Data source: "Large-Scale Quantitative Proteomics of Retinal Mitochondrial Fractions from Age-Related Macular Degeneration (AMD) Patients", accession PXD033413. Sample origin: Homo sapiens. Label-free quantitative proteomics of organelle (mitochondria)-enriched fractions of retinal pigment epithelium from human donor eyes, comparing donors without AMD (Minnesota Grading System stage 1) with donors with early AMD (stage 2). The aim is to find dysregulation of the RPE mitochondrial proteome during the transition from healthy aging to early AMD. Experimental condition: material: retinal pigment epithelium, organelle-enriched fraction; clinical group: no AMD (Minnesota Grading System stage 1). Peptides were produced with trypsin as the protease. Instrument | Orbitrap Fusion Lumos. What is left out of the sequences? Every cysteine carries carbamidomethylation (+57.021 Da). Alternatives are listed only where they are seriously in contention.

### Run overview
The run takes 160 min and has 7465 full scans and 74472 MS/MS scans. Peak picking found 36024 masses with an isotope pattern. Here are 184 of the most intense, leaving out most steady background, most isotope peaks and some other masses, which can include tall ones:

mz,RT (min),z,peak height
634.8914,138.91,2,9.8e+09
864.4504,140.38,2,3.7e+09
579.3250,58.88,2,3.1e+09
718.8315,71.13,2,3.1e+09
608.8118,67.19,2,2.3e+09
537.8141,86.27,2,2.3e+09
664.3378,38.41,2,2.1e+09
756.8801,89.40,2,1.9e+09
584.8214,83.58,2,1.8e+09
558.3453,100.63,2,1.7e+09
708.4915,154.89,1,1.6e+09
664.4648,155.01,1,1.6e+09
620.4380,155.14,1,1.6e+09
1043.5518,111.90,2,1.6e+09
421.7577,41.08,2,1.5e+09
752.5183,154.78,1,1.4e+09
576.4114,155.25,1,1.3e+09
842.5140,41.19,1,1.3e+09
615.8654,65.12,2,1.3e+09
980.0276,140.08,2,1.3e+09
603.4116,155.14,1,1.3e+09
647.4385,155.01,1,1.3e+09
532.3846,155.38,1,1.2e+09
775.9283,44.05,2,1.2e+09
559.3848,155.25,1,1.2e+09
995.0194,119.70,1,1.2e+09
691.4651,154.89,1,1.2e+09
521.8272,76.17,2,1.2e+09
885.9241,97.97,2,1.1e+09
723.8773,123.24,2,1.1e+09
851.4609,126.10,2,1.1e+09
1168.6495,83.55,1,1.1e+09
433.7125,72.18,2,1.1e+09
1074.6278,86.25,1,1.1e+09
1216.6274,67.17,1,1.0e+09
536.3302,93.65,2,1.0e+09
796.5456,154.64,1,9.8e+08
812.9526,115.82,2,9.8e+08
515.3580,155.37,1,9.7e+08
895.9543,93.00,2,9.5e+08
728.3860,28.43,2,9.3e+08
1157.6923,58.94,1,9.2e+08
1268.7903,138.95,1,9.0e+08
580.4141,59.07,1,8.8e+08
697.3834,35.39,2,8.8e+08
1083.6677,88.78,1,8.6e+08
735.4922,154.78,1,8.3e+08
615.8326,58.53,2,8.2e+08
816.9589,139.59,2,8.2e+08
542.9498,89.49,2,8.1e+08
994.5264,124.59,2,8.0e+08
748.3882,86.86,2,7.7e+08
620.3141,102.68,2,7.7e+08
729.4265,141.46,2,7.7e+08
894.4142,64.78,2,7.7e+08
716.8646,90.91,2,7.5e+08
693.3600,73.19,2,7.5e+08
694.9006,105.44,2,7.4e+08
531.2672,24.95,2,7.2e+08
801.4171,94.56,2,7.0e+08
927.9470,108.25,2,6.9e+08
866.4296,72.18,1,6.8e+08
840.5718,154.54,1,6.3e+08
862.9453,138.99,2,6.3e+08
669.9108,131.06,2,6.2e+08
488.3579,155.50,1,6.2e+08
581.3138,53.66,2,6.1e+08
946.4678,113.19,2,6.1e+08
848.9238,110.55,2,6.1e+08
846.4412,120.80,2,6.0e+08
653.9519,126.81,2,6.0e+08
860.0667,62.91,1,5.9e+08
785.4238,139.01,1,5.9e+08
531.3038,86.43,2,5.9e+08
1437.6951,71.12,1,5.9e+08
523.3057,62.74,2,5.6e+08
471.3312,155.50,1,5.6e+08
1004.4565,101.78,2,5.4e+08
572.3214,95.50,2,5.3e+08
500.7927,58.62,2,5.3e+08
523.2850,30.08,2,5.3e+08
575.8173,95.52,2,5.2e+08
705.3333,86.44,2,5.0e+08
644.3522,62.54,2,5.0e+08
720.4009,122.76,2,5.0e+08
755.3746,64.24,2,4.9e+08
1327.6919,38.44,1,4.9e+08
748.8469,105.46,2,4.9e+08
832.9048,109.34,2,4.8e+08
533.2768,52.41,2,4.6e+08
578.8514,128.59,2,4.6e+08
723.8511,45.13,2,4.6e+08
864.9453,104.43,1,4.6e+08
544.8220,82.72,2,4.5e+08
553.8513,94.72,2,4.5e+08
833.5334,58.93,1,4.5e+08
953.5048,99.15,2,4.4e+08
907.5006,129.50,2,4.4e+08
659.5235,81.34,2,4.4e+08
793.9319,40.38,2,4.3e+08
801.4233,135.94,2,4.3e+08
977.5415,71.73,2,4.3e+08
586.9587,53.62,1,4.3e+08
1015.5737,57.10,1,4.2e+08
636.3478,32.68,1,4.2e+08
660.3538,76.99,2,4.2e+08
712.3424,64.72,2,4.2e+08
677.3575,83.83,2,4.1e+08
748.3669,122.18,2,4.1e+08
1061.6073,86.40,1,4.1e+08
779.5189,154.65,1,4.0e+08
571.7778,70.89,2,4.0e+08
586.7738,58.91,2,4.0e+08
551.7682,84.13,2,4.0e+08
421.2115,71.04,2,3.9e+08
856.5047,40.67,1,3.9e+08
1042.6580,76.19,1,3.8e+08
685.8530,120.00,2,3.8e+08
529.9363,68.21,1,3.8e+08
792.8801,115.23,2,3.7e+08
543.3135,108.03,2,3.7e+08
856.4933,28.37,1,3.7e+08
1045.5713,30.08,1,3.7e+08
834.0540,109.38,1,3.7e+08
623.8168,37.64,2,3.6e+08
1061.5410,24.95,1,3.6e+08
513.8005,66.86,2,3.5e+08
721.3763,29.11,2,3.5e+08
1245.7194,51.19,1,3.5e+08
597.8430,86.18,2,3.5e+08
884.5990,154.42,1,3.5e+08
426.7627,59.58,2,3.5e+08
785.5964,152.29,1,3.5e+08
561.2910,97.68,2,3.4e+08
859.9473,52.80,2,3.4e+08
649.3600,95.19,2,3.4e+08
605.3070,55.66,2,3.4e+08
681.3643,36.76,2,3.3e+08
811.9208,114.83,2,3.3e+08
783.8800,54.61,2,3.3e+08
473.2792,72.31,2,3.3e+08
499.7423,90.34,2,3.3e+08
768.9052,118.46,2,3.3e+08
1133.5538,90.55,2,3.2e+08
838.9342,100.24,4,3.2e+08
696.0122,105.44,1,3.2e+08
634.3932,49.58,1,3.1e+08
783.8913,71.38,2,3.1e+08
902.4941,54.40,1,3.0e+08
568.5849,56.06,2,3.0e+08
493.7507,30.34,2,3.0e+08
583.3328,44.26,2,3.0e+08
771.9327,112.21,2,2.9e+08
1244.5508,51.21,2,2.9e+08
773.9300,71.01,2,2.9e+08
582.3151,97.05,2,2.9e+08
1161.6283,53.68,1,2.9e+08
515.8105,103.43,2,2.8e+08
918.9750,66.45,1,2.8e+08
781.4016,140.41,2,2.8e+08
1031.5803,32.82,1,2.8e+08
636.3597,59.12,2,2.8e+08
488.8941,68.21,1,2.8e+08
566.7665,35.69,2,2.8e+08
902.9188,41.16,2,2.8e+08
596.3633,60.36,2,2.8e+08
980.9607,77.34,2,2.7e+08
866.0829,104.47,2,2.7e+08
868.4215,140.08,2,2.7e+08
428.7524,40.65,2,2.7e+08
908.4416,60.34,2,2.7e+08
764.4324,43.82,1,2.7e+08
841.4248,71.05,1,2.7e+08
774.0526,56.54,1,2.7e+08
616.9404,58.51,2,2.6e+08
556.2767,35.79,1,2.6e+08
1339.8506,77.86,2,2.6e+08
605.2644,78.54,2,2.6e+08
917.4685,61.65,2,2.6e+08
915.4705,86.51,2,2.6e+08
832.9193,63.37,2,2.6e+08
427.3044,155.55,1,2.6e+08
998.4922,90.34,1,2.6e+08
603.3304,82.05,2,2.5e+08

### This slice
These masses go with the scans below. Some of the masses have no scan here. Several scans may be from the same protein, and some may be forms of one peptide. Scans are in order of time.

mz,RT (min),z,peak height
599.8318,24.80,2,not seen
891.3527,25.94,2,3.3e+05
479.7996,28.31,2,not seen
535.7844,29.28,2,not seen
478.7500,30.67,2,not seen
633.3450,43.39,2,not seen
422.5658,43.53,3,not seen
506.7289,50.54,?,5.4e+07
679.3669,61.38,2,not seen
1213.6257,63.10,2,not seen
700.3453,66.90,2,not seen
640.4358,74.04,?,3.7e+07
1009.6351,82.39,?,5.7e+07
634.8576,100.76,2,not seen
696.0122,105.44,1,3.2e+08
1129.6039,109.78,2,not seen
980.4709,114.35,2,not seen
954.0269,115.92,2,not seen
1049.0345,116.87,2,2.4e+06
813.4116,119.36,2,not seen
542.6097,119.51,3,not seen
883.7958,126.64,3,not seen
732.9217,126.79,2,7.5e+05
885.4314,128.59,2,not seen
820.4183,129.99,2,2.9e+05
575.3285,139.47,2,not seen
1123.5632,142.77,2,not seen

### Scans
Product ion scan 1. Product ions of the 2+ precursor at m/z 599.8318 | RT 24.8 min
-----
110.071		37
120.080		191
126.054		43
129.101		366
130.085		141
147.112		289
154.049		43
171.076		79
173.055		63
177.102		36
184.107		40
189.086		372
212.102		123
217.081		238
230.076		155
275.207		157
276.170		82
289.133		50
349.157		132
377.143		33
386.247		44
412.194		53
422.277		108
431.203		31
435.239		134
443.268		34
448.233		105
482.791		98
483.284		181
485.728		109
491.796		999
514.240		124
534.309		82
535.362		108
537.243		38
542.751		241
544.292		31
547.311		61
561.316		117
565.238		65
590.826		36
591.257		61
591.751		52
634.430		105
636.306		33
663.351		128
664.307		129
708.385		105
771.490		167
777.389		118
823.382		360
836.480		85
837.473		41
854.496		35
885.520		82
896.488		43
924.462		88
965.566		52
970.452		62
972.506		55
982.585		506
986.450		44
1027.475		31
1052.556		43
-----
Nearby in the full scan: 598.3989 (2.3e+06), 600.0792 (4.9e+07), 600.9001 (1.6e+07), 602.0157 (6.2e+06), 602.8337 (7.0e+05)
What it could be:
1. SEPNHVIFKK (prob. 99%)
Protein: S-arrestin (SAG, P10523)
Labelled peaks: [(110.071, "immonium H"), (120.080, "immonium F"), (129.101, "y1-H2O"), (130.085, "y1-NH3"), (147.112, "y1"), (184.107, "internal PN-CO"), (189.086, "a2"), (212.102, "internal PN"), (217.081, "b2"), (275.207, "y2"), (276.170, "internal FK"), (386.247, "y6^2"), (422.277, "y3"), (443.268, "y7^2"), (448.233, "internal PNHV"), (483.284, "y8-NH3^2"), (491.796, "y8^2"), (535.362, "y4"), (537.243, "a5"), (547.311, "y9-H2O^2"), (561.316, "internal PNHVI"), (565.238, "b5"), (590.826, "precursor-H2O^2"), (634.430, "y5"), (636.306, "a6"), (664.307, "b6"), (708.385, "internal PNHVIF"), (771.490, "y6"), (777.389, "b7"), (924.462, "b8"), (965.566, "y8-NH3"), (982.585, "y8"), (1052.556, "b9")]
Looks chimeric with: DGGFCEVCKK, 2+, precursor 600.26. Ions: b2 173.055, b3 230.076, b4 377.143, y3 435.239, y4 534.309, y5 663.351, y6 823.382, y7 970.452, y8 1027.475

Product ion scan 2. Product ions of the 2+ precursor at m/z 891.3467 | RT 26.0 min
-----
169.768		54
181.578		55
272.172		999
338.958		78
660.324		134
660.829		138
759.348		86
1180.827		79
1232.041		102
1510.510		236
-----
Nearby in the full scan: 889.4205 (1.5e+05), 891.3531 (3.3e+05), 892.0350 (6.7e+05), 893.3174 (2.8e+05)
What it could be:
1. KDDGDSMCGGPGMSDPR (prob. 60%)
Protein: CLIP-associating protein 2 (CLASP2, O75122), if the peptide is right
Labelled peaks: [(272.172, "y2"), (759.348, "y7"), (1510.510, "b15")]

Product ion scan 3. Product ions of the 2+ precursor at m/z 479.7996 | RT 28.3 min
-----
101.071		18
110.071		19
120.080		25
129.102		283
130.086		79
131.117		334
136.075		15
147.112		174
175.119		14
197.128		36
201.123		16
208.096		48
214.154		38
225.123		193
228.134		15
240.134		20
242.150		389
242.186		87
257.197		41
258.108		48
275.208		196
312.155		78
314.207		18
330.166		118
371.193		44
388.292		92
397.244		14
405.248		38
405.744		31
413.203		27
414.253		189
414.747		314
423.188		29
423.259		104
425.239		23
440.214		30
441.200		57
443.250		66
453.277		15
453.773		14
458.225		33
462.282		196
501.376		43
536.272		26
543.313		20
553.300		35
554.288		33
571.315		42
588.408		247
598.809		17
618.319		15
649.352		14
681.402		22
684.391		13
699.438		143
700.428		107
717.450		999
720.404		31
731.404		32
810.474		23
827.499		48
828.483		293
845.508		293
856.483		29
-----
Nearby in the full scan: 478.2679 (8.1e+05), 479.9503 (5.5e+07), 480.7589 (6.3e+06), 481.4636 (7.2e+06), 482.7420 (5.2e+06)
What it could be:
1. LQESLLKK (prob. 99%)
Protein: S-arrestin (SAG, P10523)
Labelled peaks: [(101.071, "immonium Q"), (129.102, "y1-H2O"), (130.086, "y1-NH3"), (147.112, "y1"), (201.123, "internal SL"), (214.154, "a2"), (225.123, "b2-NH3"), (242.150, "b2"), (242.186, "internal LK"), (257.197, "y2-H2O"), (258.108, "internal QE"), (275.208, "y2"), (312.155, "internal ESL-H2O"), (314.207, "internal SLL"), (330.166, "internal ESL"), (371.193, "b3"), (388.292, "y3"), (414.253, "y7-H2O^2"), (414.747, "y7-NH3^2"), (423.259, "y7^2"), (440.214, "b4-H2O"), (441.200, "b4-NH3"), (443.250, "internal ESLL"), (458.225, "b4"), (501.376, "y4"), (553.300, "b5-H2O"), (588.408, "y5"), (684.391, "b6"), (699.438, "y6-H2O"), (700.428, "y6-NH3"), (717.450, "y6"), (827.499, "y7-H2O"), (828.483, "y7-NH3"), (845.508, "y7")]

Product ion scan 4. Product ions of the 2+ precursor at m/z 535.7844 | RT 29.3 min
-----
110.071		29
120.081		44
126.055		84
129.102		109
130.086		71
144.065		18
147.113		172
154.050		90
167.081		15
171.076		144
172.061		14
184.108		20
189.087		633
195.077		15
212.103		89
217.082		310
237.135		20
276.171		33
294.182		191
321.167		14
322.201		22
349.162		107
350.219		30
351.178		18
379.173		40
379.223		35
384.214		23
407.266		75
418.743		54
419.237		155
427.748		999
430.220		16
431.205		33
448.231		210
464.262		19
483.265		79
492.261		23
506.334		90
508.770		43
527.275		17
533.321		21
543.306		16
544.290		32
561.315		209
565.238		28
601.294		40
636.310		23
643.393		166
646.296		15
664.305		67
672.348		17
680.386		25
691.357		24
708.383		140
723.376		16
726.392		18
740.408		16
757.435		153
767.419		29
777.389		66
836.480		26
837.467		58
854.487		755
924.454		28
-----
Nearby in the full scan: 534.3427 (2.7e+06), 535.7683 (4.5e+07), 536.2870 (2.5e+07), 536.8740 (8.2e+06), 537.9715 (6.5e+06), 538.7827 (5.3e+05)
Relative to scan 1, this peptide measures about 128.09 Da lighter. The peaks in common include that scan's b2, b5, b6, b7, b8 and y1. Moved by the same mass, divided by the ion's charge: scan 1's y3 to 294.182 (y2 here), y4 to 407.266 (y3 here), y5 to 506.334 (y4 here), y6 to 643.393 (y5 here), y6^2 to 322.201 (y5^2 here).
What it could be:
1. SEPNHVIFK (prob. 99%)
Protein: S-arrestin (SAG, P10523)
Labelled peaks: [(110.071, "immonium H"), (120.081, "immonium F"), (129.102, "y1-H2O"), (130.086, "y1-NH3"), (147.113, "y1"), (184.108, "internal PN-CO"), (189.087, "a2"), (212.103, "internal PN"), (217.082, "b2"), (237.135, "internal HV"), (276.171, "y2-H2O"), (294.182, "y2"), (322.201, "y5^2"), (349.162, "internal PNH"), (350.219, "internal HVI"), (351.178, "internal NHV"), (379.223, "y6^2"), (407.266, "y3"), (419.237, "y7-NH3^2"), (427.748, "y7^2"), (448.231, "internal PNHV"), (464.262, "internal NHVI"), (483.265, "y8-H2O^2"), (506.334, "y4"), (527.275, "precursor-NH3^2"), (561.315, "internal PNHVI"), (565.238, "b5"), (636.310, "a6"), (643.393, "y5"), (646.296, "b6-H2O"), (664.305, "b6"), (708.383, "internal PNHVIF"), (740.408, "y6-NH3"), (757.435, "y6"), (777.389, "b7"), (837.467, "y7-NH3"), (854.487, "y7"), (924.454, "b8")]

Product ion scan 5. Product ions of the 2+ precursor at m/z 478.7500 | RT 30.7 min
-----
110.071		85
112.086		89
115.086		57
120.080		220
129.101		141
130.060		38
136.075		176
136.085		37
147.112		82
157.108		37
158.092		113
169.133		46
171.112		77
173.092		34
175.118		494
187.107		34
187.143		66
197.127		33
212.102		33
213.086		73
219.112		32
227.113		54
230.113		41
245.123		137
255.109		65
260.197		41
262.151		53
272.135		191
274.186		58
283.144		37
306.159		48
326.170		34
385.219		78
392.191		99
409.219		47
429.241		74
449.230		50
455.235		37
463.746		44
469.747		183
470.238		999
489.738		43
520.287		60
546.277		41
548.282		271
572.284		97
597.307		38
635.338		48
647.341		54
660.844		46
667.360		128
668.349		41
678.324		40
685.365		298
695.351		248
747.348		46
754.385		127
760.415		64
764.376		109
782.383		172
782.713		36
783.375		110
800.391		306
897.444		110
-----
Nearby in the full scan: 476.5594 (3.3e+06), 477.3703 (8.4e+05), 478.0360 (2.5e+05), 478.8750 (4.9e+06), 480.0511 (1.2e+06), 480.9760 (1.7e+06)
What it could be:
1. RDLYFSR (prob. 99%)
Protein: S-arrestin (SAG, P10523)
Labelled peaks: [(112.086, "immonium R-NH3"), (120.080, "immonium F"), (136.075, "immonium Y"), (157.108, "y1-H2O"), (158.092, "y1-NH3"), (175.118, "y1"), (245.123, "y2-NH3"), (255.109, "b2-NH3"), (262.151, "y2"), (272.135, "b2"), (385.219, "b3"), (392.191, "y3-NH3"), (409.219, "y3"), (469.747, "precursor-H2O^2"), (470.238, "precursor-NH3^2"), (520.287, "a4"), (548.282, "b4"), (572.284, "y4"), (667.360, "y5-H2O"), (678.324, "b5-NH3"), (685.365, "y5"), (695.351, "b5"), (754.385, "a6"), (764.376, "b6-H2O"), (782.383, "b6"), (800.391, "y6")]

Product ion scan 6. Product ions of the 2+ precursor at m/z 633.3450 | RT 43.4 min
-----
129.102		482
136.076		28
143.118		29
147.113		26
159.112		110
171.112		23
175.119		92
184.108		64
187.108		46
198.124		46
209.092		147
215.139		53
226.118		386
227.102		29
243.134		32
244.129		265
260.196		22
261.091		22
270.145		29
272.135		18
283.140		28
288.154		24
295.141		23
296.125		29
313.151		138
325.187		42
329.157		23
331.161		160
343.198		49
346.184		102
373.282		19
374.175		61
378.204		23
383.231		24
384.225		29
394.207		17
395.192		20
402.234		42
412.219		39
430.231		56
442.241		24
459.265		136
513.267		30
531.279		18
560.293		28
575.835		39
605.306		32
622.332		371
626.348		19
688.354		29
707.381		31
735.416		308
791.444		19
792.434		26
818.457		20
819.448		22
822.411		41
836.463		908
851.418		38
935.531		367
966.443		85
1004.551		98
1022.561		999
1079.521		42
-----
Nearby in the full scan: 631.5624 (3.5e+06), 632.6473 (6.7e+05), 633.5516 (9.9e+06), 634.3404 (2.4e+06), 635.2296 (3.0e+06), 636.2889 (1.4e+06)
What it could be:
1. DKSVTIYLGNR (prob. 99%)
Protein: S-arrestin (SAG, P10523)
Labelled peaks: [(136.076, "immonium Y"), (143.118, "internal LG-CO"), (171.112, "internal LG"), (175.119, "y1"), (215.139, "internal TI"), (226.118, "b2-H2O"), (227.102, "b2-NH3"), (244.129, "b2"), (270.145, "internal SVT-H2O"), (272.135, "y2-NH3"), (288.154, "internal SVT"), (313.151, "b3-H2O"), (329.157, "y3-NH3"), (331.161, "b3"), (346.184, "y3"), (378.204, "internal TIY"), (402.234, "a4"), (412.219, "b4-H2O"), (430.231, "b4"), (442.241, "y4-NH3"), (459.265, "y4"), (513.267, "b5-H2O"), (531.279, "b5"), (575.835, "y10^2"), (605.306, "y5-NH3"), (622.332, "y5"), (626.348, "b6-H2O"), (735.416, "y6"), (818.457, "y7-H2O"), (836.463, "y7"), (935.531, "y8"), (1004.551, "y9-H2O"), (1022.561, "y9")]
Looks chimeric with: SVIDYQTHFR, 2+, precursor 633.32. Ions: b2 187.108, y4 560.293, y5 688.354, y6 851.418, y7 966.443, y8 1079.521

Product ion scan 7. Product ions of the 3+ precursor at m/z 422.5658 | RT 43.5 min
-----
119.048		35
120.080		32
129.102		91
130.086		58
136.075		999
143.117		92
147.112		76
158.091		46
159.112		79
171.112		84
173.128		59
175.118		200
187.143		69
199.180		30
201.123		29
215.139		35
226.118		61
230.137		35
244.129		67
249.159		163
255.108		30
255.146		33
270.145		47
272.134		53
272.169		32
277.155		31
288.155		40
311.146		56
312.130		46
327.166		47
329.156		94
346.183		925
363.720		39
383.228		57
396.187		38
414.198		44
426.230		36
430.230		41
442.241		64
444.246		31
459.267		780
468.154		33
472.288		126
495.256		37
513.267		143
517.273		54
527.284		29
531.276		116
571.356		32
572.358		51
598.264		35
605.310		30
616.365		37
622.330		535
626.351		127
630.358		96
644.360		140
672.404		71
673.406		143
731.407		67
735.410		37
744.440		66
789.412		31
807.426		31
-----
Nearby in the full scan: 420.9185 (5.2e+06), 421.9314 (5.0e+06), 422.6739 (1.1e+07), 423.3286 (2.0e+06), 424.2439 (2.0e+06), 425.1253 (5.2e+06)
Same neutral mass as scan 6, in a different charge state and at about the same time. Recurring here: that scan's b2, b4, b5, y1, y3, y4, y5 and y6.
What it could be:
1. DKSVTIYLGNR (prob. 99%)
Protein: S-arrestin (SAG, P10523)
Labelled peaks: [(136.075, "immonium Y"), (143.117, "internal LG-CO"), (158.091, "y1-NH3"), (171.112, "internal LG"), (173.128, "internal VT-CO"), (175.118, "y1"), (187.143, "internal TI-CO"), (201.123, "internal VT"), (215.139, "internal TI"), (226.118, "b2-H2O"), (230.137, "y4^2"), (244.129, "b2"), (249.159, "internal IY-CO"), (270.145, "internal SVT-H2O"), (272.134, "y2-NH3"), (277.155, "internal IY"), (288.155, "internal SVT"), (329.156, "y3-NH3"), (346.183, "y3"), (430.230, "b4"), (442.241, "y4-NH3"), (459.267, "y4"), (513.267, "b5-H2O"), (531.276, "b5"), (616.365, "a6"), (622.330, "y5"), (626.351, "b6-H2O"), (644.360, "b6"), (735.410, "y6"), (789.412, "b7-H2O"), (807.426, "b7")]

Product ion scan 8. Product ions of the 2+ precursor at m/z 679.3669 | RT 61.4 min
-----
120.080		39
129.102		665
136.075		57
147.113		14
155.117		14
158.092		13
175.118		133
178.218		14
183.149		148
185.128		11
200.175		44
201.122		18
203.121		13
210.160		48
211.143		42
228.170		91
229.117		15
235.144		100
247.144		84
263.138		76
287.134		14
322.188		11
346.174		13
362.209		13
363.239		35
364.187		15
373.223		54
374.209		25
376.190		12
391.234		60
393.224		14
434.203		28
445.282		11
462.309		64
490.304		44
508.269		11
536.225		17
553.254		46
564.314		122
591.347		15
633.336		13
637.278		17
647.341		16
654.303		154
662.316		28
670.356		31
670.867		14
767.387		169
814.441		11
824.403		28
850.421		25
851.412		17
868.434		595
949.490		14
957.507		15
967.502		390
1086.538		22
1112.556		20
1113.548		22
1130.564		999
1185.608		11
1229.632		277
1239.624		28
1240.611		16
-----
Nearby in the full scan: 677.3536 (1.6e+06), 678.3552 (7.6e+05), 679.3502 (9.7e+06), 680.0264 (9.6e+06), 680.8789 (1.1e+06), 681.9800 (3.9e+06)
What it could be:
1. KVYVTLTCAFR (prob. 99%)
Protein: S-arrestin (SAG, P10523)
Labelled peaks: [(120.080, "immonium F"), (136.075, "immonium Y"), (158.092, "y1-NH3"), (175.118, "y1"), (200.175, "a2"), (201.122, "internal VT"), (210.160, "b2-H2O"), (211.143, "b2-NH3"), (228.170, "b2"), (235.144, "internal VY-CO"), (263.138, "internal VY"), (322.188, "y2"), (346.174, "internal YVT-H2O"), (362.209, "internal VYV"), (363.239, "a3"), (364.187, "internal YVT"), (373.223, "b3-H2O"), (374.209, "b3-NH3"), (391.234, "b3"), (393.224, "y3"), (462.309, "a4"), (490.304, "b4"), (536.225, "y4-NH3"), (553.254, "y4"), (591.347, "b5"), (637.278, "y5-NH3"), (654.303, "y5"), (670.356, "precursor-H2O^2"), (767.387, "y6"), (850.421, "y7-H2O"), (851.412, "y7-NH3"), (868.434, "y7"), (949.490, "y8-H2O"), (967.502, "y8"), (1112.556, "y9-H2O"), (1113.548, "y9-NH3"), (1130.564, "y9"), (1229.632, "y10")]

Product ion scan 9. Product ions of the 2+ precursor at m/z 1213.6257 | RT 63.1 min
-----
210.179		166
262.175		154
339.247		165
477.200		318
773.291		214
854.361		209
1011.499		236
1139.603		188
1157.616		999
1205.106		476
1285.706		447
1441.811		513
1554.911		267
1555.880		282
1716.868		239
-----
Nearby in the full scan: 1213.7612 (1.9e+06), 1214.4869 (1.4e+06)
What it could be:
1. ETTYYDVLGVKPNATQEELKK (prob. 90%)
Protein: DnaJ homolog subfamily A member 1 (DNAJA1, P31689)
Labelled peaks: [(477.200, "b4-H2O"), (773.291, "b6"), (854.361, "b7-H2O"), (1139.603, "y10-H2O"), (1157.616, "y10"), (1205.106, "precursor-NH3^2"), (1285.706, "y11"), (1441.811, "y13"), (1554.911, "y14")]

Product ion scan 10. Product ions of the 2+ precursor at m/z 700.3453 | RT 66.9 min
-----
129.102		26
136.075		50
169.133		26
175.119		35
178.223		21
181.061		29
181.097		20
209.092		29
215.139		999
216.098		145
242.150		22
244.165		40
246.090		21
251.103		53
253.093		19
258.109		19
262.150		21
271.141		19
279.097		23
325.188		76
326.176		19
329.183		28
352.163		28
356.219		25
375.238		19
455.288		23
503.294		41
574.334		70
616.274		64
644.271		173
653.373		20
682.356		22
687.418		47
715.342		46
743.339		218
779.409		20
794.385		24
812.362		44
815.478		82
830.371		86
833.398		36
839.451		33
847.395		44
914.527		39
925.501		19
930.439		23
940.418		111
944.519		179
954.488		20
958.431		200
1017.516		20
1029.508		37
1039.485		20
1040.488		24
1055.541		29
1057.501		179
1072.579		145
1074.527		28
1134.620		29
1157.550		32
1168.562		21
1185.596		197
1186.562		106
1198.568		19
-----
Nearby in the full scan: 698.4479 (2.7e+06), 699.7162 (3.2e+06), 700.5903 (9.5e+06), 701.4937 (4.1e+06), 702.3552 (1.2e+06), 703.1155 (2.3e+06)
What it could be:
1. DYIDHVSQVQPV (prob. 99%)
Protein: S-arrestin (SAG, P10523)
Labelled peaks: [(136.075, "immonium Y"), (215.139, "y2"), (216.098, "internal SQ"), (251.103, "a2"), (253.093, "internal DH"), (279.097, "b2"), (325.188, "y3-H2O"), (326.176, "y3-NH3"), (352.163, "internal DHV"), (616.274, "a5"), (644.271, "b5"), (715.342, "a6"), (743.339, "b6"), (812.362, "b7-H2O"), (830.371, "b7"), (930.439, "a8"), (940.418, "b8-H2O"), (958.431, "b8"), (1029.508, "a9"), (1039.485, "b9-H2O"), (1040.488, "b9-H2O iso1"), (1057.501, "b9")]

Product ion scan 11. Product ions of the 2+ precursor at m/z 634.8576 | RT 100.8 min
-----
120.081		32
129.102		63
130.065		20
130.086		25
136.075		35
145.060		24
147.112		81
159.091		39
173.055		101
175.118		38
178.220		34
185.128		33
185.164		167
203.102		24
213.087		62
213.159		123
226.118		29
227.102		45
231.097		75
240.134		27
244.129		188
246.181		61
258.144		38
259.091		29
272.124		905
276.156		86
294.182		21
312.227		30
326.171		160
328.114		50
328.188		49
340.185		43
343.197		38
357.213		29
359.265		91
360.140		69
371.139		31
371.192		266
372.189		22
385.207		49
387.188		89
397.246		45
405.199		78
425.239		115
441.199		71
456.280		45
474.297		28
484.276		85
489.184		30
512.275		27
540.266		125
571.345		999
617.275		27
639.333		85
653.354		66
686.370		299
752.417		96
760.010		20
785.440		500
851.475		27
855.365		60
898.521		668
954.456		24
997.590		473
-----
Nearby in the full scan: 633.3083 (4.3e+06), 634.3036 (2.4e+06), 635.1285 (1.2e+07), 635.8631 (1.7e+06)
What it could be:
1. DGVVLVDPDLVK (prob. 99%)
Protein: S-arrestin (SAG, P10523)
Labelled peaks: [(129.102, "y1-H2O"), (130.086, "y1-NH3"), (145.060, "a2"), (147.112, "y1"), (173.055, "b2"), (185.164, "internal VL-CO"), (213.087, "internal DP"), (213.159, "internal VL"), (244.129, "a3"), (246.181, "y2"), (272.124, "b3"), (312.227, "internal VVL"), (326.171, "internal PDL"), (328.114, "internal DPD"), (328.188, "internal LVD"), (343.197, "a4"), (359.265, "y3"), (371.192, "b4"), (425.239, "internal LVDP"), (441.199, "internal DPDL"), (456.280, "y4-H2O"), (484.276, "b5"), (571.345, "y5"), (686.370, "y6"), (785.440, "y7"), (898.521, "y8"), (997.590, "y9")]

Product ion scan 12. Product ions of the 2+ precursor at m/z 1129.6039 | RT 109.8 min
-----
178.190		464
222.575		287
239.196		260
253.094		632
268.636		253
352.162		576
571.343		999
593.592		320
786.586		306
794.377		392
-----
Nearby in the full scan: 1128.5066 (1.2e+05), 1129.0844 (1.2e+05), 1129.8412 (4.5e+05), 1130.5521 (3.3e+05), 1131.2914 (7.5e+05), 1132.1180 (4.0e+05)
What it could be:
1. DHVSQVQPVDGVVLVDPDLVK (prob. 60%)
Protein: S-arrestin (SAG, P10523), if the peptide is right
Labelled peaks: [(253.094, "b2"), (352.162, "b3"), (571.343, "y5"), (794.377, "b7")]

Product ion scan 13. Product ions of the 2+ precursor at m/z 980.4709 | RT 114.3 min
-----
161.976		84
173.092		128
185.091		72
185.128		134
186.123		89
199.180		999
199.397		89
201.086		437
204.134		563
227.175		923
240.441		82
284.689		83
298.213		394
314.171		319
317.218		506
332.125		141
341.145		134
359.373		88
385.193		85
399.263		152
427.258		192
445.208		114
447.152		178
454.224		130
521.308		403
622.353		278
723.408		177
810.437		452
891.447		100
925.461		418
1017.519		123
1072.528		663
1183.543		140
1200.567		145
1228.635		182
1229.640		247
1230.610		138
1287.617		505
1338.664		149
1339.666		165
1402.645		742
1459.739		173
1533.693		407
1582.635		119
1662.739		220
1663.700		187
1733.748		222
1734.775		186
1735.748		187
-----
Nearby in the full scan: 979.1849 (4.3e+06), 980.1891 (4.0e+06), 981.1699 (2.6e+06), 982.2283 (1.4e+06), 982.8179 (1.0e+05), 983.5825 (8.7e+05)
What it could be:
1. LLAEMDSQFDSTTGFLGK (prob. 99%)
Protein: BET1 homolog (BET1, O15155)
Labelled peaks: [(173.092, "internal AE-CO"), (185.128, "internal LA"), (186.123, "y2-H2O"), (199.180, "a2"), (201.086, "internal AE"), (204.134, "y2"), (227.175, "b2"), (298.213, "b3"), (314.171, "internal LAE"), (317.218, "y3"), (332.125, "internal AEM"), (399.263, "a4"), (427.258, "b4"), (445.208, "internal LAEM"), (447.152, "internal AEMD"), (454.224, "y9-H2O^2"), (521.308, "y5"), (622.353, "y6"), (723.408, "y7"), (810.437, "y8"), (925.461, "y9"), (1072.528, "y10"), (1183.543, "y11-NH3"), (1287.617, "y12"), (1402.645, "y13"), (1533.693, "y14"), (1662.739, "y15"), (1733.748, "y16")]

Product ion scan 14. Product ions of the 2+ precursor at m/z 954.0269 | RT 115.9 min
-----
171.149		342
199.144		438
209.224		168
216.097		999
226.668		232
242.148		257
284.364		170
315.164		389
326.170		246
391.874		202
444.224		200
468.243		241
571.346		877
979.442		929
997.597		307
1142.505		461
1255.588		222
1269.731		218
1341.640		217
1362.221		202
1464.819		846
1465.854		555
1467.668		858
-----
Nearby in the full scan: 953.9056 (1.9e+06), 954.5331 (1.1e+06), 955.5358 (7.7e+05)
What it could be:
1. SQVQPVDGVVLVDPDLVK (prob. 85%)
Protein: S-arrestin (SAG, P10523)
Labelled peaks: [(216.097, "b2"), (315.164, "b3"), (326.170, "internal PDL"), (468.243, "internal PVDGV"), (571.346, "y5"), (997.597, "y9"), (1464.819, "y14")]

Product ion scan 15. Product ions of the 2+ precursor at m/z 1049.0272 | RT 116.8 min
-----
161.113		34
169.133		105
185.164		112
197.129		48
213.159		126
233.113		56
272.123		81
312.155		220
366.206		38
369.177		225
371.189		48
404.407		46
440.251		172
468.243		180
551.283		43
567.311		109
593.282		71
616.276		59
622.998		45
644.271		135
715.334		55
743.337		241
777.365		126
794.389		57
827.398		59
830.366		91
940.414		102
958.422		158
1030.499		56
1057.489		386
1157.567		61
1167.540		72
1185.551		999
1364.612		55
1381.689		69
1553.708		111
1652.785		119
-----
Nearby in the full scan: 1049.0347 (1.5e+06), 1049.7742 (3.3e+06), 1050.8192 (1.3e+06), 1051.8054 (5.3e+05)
Compared with scan 10, this peptide measures about 697.36 Da heavier. Recurring here: that scan's b5, b6, b7, b8 and b9.
What it could be:
1. DYIDHVSQVQPVDGVVLVD (prob. 99%)
Protein: S-arrestin (SAG, P10523)
Labelled peaks: [(169.133, "internal PV-CO"), (185.164, "internal VL-CO"), (197.129, "internal PV"), (213.159, "internal VL"), (233.113, "y2"), (272.123, "internal VDG"), (312.155, "internal PVD"), (369.177, "internal PVDG"), (371.189, "internal VDGV"), (468.243, "internal PVDGV"), (567.311, "internal PVDGVV"), (593.282, "b10^2"), (644.271, "b5"), (715.334, "a6"), (743.337, "b6"), (777.365, "b14^2"), (830.366, "b7"), (940.414, "b8-H2O"), (958.422, "b8"), (1057.489, "b9"), (1167.540, "b10-H2O"), (1185.551, "b10"), (1381.689, "b12"), (1553.708, "b14"), (1652.785, "b15")]

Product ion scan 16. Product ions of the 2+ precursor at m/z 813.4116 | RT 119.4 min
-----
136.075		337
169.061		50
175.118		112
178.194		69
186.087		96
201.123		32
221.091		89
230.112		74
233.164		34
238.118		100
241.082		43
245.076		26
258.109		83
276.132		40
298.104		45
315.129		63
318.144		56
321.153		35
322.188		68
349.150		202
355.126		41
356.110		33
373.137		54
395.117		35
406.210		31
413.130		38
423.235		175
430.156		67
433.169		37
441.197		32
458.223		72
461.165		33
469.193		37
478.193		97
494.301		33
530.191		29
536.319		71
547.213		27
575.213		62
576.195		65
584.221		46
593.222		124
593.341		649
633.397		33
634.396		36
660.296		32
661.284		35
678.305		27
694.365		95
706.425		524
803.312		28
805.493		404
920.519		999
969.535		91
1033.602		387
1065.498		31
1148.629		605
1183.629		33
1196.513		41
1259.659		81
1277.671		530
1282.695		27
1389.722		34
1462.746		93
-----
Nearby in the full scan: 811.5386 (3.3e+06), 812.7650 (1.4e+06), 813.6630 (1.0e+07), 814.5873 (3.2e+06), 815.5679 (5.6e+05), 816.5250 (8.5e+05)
What it could be:
1. YGQEDIDVIGLTFR (prob. 99%)
Protein: S-arrestin (SAG, P10523)
Labelled peaks: [(136.075, "immonium Y"), (175.118, "y1"), (186.087, "internal GQ"), (221.091, "b2"), (230.112, "internal QE-CO"), (245.076, "internal ED"), (258.109, "internal QE"), (315.129, "internal GQE"), (321.153, "a3"), (322.188, "y2"), (349.150, "b3"), (355.126, "internal QED-H2O"), (373.137, "internal QED"), (406.210, "y3-NH3"), (423.235, "y3"), (430.156, "internal GQED"), (461.165, "b4-NH3"), (478.193, "b4"), (536.319, "y4"), (575.213, "b5-H2O"), (576.195, "b5-NH3"), (593.222, "b5"), (593.341, "y5"), (694.365, "y12-H2O^2"), (706.425, "y6"), (803.312, "b7-H2O"), (805.493, "y7"), (920.519, "y8"), (1033.602, "y9"), (1148.629, "y10"), (1259.659, "y11-H2O"), (1277.671, "y11"), (1462.746, "y13")]

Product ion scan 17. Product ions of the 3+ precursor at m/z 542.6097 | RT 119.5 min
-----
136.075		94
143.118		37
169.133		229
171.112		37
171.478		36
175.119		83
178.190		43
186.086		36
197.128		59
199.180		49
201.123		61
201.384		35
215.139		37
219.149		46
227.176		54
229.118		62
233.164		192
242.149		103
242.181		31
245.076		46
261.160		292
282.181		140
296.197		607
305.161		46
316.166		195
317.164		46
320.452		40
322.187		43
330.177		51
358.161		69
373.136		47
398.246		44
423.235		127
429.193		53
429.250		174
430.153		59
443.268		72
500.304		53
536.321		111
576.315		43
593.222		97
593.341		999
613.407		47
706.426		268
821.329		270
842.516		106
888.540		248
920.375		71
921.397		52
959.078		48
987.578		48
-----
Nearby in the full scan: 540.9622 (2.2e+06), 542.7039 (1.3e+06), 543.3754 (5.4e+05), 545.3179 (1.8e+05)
The same neutral mass as scan 16, at another charge and at about the same time. Recurring here: scan 16's b5, y1, y2, y3, y4, y5 and y6.
What it could be:
1. YGQEDIDVIGLTFR (prob. 99%)
Protein: S-arrestin (SAG, P10523)
Labelled peaks: [(136.075, "immonium Y"), (175.119, "y1"), (305.161, "y2-NH3"), (322.187, "y2"), (358.161, "internal EDI"), (373.136, "internal QED"), (423.235, "y3"), (536.321, "y4"), (576.315, "y5-NH3"), (593.222, "b5"), (593.341, "y5"), (706.426, "y6"), (821.329, "b7")]

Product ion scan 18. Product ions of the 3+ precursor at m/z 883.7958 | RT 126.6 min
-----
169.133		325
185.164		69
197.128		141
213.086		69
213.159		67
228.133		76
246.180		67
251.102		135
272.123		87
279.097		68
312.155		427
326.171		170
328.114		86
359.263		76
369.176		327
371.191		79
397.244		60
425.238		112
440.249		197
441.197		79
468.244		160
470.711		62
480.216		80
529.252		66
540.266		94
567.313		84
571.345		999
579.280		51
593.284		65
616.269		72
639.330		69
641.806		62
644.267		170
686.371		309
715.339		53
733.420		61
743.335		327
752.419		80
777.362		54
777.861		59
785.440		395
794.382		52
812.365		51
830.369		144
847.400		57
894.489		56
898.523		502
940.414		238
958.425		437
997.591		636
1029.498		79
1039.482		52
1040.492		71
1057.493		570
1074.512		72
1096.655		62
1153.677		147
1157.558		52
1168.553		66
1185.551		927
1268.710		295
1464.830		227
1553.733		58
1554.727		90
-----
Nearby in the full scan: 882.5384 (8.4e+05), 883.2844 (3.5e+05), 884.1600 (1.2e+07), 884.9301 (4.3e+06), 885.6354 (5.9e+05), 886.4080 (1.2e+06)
Against scan 15, the neutral mass is about 552.33 Da heavier. Recurring here: scan 15's b6, b7, b8, b9, b10, b10^2, b14 and b14^2. Shifted by that mass: scan 15's y2 to 785.440 (y7 here).
What it could be:
1. DYIDHVSQVQPVDGVVLVDPDLVK (prob. 99%)
Protein: S-arrestin (SAG, P10523)
Labelled peaks: [(169.133, "internal PV-CO"), (185.164, "internal VL-CO"), (197.128, "internal PV"), (213.086, "internal DP"), (213.159, "internal VL"), (228.133, "internal QV"), (246.180, "y2"), (251.102, "a2"), (272.123, "internal VDG"), (279.097, "b2"), (312.155, "internal PVD"), (326.171, "internal PDL"), (328.114, "internal DPD"), (359.263, "y3"), (369.176, "internal PVDG"), (371.191, "internal VDGV"), (425.238, "internal LVDP"), (441.197, "internal DPDL"), (468.244, "internal PVDGV"), (470.711, "b8-H2O^2"), (529.252, "b9^2"), (567.313, "internal PVDGVV"), (571.345, "y5"), (593.284, "b10^2"), (616.269, "a5"), (641.806, "b11^2"), (644.267, "b5"), (686.371, "y6"), (715.339, "a6"), (743.335, "b6"), (777.362, "b14^2"), (777.861, "b14^2 iso1"), (785.440, "y7"), (830.369, "b7"), (898.523, "y8"), (940.414, "b8-H2O"), (958.425, "b8"), (997.591, "y9"), (1029.498, "a9"), (1039.482, "b9-H2O"), (1057.493, "b9"), (1096.655, "y10"), (1153.677, "y11"), (1157.558, "a10"), (1185.551, "b10"), (1268.710, "y12"), (1464.830, "y14"), (1553.733, "b14"), (1554.727, "b14 iso1")]

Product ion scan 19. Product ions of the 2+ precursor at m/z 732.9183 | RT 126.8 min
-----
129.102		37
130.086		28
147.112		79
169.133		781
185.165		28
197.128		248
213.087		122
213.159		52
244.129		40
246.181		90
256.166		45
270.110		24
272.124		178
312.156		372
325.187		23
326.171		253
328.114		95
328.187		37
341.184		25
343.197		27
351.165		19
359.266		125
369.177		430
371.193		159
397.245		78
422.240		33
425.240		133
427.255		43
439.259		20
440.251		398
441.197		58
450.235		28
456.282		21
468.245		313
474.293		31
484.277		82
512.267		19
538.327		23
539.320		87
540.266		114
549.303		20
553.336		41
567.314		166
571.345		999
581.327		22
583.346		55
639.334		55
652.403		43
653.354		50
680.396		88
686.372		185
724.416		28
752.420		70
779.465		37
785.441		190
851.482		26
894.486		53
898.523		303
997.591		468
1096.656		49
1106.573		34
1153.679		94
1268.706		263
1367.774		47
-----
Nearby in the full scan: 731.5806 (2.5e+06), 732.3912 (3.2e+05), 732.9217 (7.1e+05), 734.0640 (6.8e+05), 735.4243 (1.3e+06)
Compared with scan 11, the neutral mass is about 196.12 Da heavier. The peaks in common include that scan's y1, y2, y3, y5, y6, y7, y8 and y9. Moved by the same mass: scan 11's b2 to 369.177 (b4 here), b3 to 468.245 (b5 here), b4 to 567.314 (b6 here), b5 to 680.396 (b7 here).
What it could be:
1. PVDGVVLVDPDLVK (prob. 99%)
Protein: S-arrestin (SAG, P10523)
Labelled peaks: [(129.102, "y1-H2O"), (130.086, "y1-NH3"), (147.112, "y1"), (169.133, "a2"), (185.165, "internal VL-CO"), (197.128, "b2"), (213.087, "internal DP"), (213.159, "internal VL"), (246.181, "y2"), (256.166, "internal GVV"), (272.124, "internal VDG"), (312.156, "b3"), (326.171, "internal PDL"), (328.114, "internal DPD"), (328.187, "internal LVD"), (341.184, "a4"), (351.165, "b4-H2O"), (359.266, "y3"), (369.177, "b4"), (371.193, "internal VDGV"), (425.240, "internal LVDP"), (427.255, "internal VLVD"), (440.251, "a5"), (441.197, "internal DPDL"), (450.235, "b5-H2O"), (456.282, "y4-H2O"), (468.245, "b5"), (474.293, "y4"), (539.320, "a6"), (549.303, "b6-H2O"), (553.336, "y5-H2O"), (567.314, "b6"), (571.345, "y5"), (652.403, "a7"), (680.396, "b7"), (686.372, "y6"), (779.465, "b8"), (785.441, "y7"), (894.486, "b9"), (898.523, "y8"), (997.591, "y9"), (1096.656, "y10"), (1106.573, "b11"), (1153.679, "y11"), (1268.706, "y12"), (1367.774, "y13")]

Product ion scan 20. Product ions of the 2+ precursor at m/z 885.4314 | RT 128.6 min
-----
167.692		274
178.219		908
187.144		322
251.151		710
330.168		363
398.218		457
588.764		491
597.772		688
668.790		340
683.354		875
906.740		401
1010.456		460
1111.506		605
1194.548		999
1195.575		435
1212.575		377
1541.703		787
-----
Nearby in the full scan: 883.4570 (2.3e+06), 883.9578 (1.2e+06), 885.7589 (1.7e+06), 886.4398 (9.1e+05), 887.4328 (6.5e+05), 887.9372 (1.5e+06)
What it could be:
1. LHFGIDPDDTTITDLP (prob. 90%)
Protein: Isoaspartyl peptidase/L-asparaginase (ASRGL1, Q7L266)
Labelled peaks: [(251.151, "b2"), (330.168, "internal ITD"), (398.218, "b3"), (597.772, "b11-H2O^2"), (683.354, "b6"), (1010.456, "b9"), (1111.506, "b10"), (1194.548, "b11-H2O"), (1541.703, "b14")]

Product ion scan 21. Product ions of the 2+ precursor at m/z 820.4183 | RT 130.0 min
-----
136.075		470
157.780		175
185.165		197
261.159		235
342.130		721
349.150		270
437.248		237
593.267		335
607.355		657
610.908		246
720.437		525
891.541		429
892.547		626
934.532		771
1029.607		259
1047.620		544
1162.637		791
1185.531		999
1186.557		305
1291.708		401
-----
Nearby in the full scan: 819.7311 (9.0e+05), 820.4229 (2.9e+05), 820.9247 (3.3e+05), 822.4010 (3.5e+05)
Compared with scan 16, the neutral mass is about 14.01 Da heavier. The peaks in common include that scan's b3. Shifted by that mass: scan 16's y3 to 437.248, y5 to 607.355, y6 to 720.437, y8 to 934.532, y9 to 1047.620.
What it could be:
1. YGQEDIDVIGLTFR[Methyl] (prob. 85%)
Protein: S-arrestin (SAG, P10523)
Labelled peaks: [(136.075, "immonium Y"), (349.150, "b3"), (437.248, "y3"), (607.355, "y5"), (720.437, "y6"), (934.532, "y8"), (1029.607, "y9-H2O"), (1047.620, "y9"), (1162.637, "y10"), (1186.557, "b11-NH3")]

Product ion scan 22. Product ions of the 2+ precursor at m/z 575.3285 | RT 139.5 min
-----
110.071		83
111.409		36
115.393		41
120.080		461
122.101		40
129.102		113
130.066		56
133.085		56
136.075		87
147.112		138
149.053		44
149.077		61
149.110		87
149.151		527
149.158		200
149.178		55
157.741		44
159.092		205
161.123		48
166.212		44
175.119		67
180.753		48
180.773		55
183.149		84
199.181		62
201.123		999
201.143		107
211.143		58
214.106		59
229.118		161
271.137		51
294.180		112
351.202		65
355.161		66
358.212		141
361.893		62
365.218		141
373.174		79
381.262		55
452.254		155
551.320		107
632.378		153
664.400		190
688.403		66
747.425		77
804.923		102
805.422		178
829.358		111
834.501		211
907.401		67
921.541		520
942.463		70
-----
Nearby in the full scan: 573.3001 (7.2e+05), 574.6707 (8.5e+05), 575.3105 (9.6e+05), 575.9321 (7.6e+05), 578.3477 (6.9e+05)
What it could be:
1. DLSGLLVSAFK (prob. 99%)
Protein: Lysosomal-trafficking regulator (LYST, Q99698)
Labelled peaks: [(120.080, "immonium F"), (129.102, "y1-H2O"), (147.112, "y1"), (201.123, "a2"), (229.118, "b2"), (294.180, "y2"), (355.161, "b4-H2O"), (365.218, "y3"), (373.174, "b4"), (452.254, "y4"), (551.320, "y5"), (664.400, "y6"), (834.501, "y8"), (921.541, "y9")]

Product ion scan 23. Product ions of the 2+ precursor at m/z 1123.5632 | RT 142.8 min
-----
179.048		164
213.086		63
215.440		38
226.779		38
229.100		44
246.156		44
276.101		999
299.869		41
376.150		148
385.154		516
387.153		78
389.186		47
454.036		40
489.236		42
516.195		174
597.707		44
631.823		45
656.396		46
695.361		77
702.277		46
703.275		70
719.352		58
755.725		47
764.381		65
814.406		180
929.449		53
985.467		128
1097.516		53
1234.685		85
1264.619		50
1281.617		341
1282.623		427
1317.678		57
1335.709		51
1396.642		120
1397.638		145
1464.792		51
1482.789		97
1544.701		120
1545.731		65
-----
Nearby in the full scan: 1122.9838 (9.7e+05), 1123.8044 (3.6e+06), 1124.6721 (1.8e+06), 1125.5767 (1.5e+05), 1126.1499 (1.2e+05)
What it could be:
1. KLGSNTYPFLLTFPDYLPC (prob. 90%)
Protein: S-arrestin (SAG, P10523)
Labelled peaks: [(179.048, "y1"), (276.101, "y2"), (376.150, "internal PDY"), (389.186, "y3"), (489.236, "internal PDYL"), (764.381, "b7"), (1234.685, "b11"), (1335.709, "b12"), (1464.792, "b13-H2O"), (1482.789, "b13")]

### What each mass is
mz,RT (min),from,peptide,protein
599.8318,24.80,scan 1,SEPNHVIFKK,SAG
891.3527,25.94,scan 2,KDDGDSMCGGPGMSDPR (uncertain),"CLASP2, if the peptide is right"
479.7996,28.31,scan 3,LQESLLKK,SAG
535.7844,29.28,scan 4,SEPNHVIFK,SAG
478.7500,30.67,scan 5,RDLYFSR,SAG
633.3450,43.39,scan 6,DKSVTIYLGNR,SAG
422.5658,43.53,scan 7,DKSVTIYLGNR,SAG
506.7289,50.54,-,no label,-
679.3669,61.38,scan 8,KVYVTLTCAFR,SAG
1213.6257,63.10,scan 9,ETTYYDVLGVKPNATQEELKK,DNAJA1
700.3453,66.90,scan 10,DYIDHVSQVQPV,SAG
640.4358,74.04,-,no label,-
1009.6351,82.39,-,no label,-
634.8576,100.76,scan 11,DGVVLVDPDLVK,SAG
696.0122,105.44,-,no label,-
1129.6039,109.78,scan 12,DHVSQVQPVDGVVLVDPDLVK (uncertain),"SAG, if the peptide is right"
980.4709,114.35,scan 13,LLAEMDSQFDSTTGFLGK,BET1
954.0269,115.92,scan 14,SQVQPVDGVVLVDPDLVK,SAG
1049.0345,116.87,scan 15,DYIDHVSQVQPVDGVVLVD,SAG
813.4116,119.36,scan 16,YGQEDIDVIGLTFR,SAG
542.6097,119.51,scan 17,YGQEDIDVIGLTFR,SAG
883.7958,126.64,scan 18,DYIDHVSQVQPVDGVVLVDPDLVK,SAG
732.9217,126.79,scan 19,PVDGVVLVDPDLVK,SAG
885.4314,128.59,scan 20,LHFGIDPDDTTITDLP,ASRGL1
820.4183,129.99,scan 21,YGQEDIDVIGLTFR[Methyl],SAG
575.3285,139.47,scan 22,DLSGLLVSAFK,LYST
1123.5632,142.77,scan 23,KLGSNTYPFLLTFPDYLPC,SAG

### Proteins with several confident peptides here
- Scans 1, 3, 4, 5, 6, 7, 8, 10, 11, 14, 15, 16, 17, 18, 19, 21 and 23: 14 peptides of S-arrestin (SAG, P10523). These scans cover residues 10-19, 23-57, 60-91 and 107-132 of its 405 residues. Scan 12 may belong here too.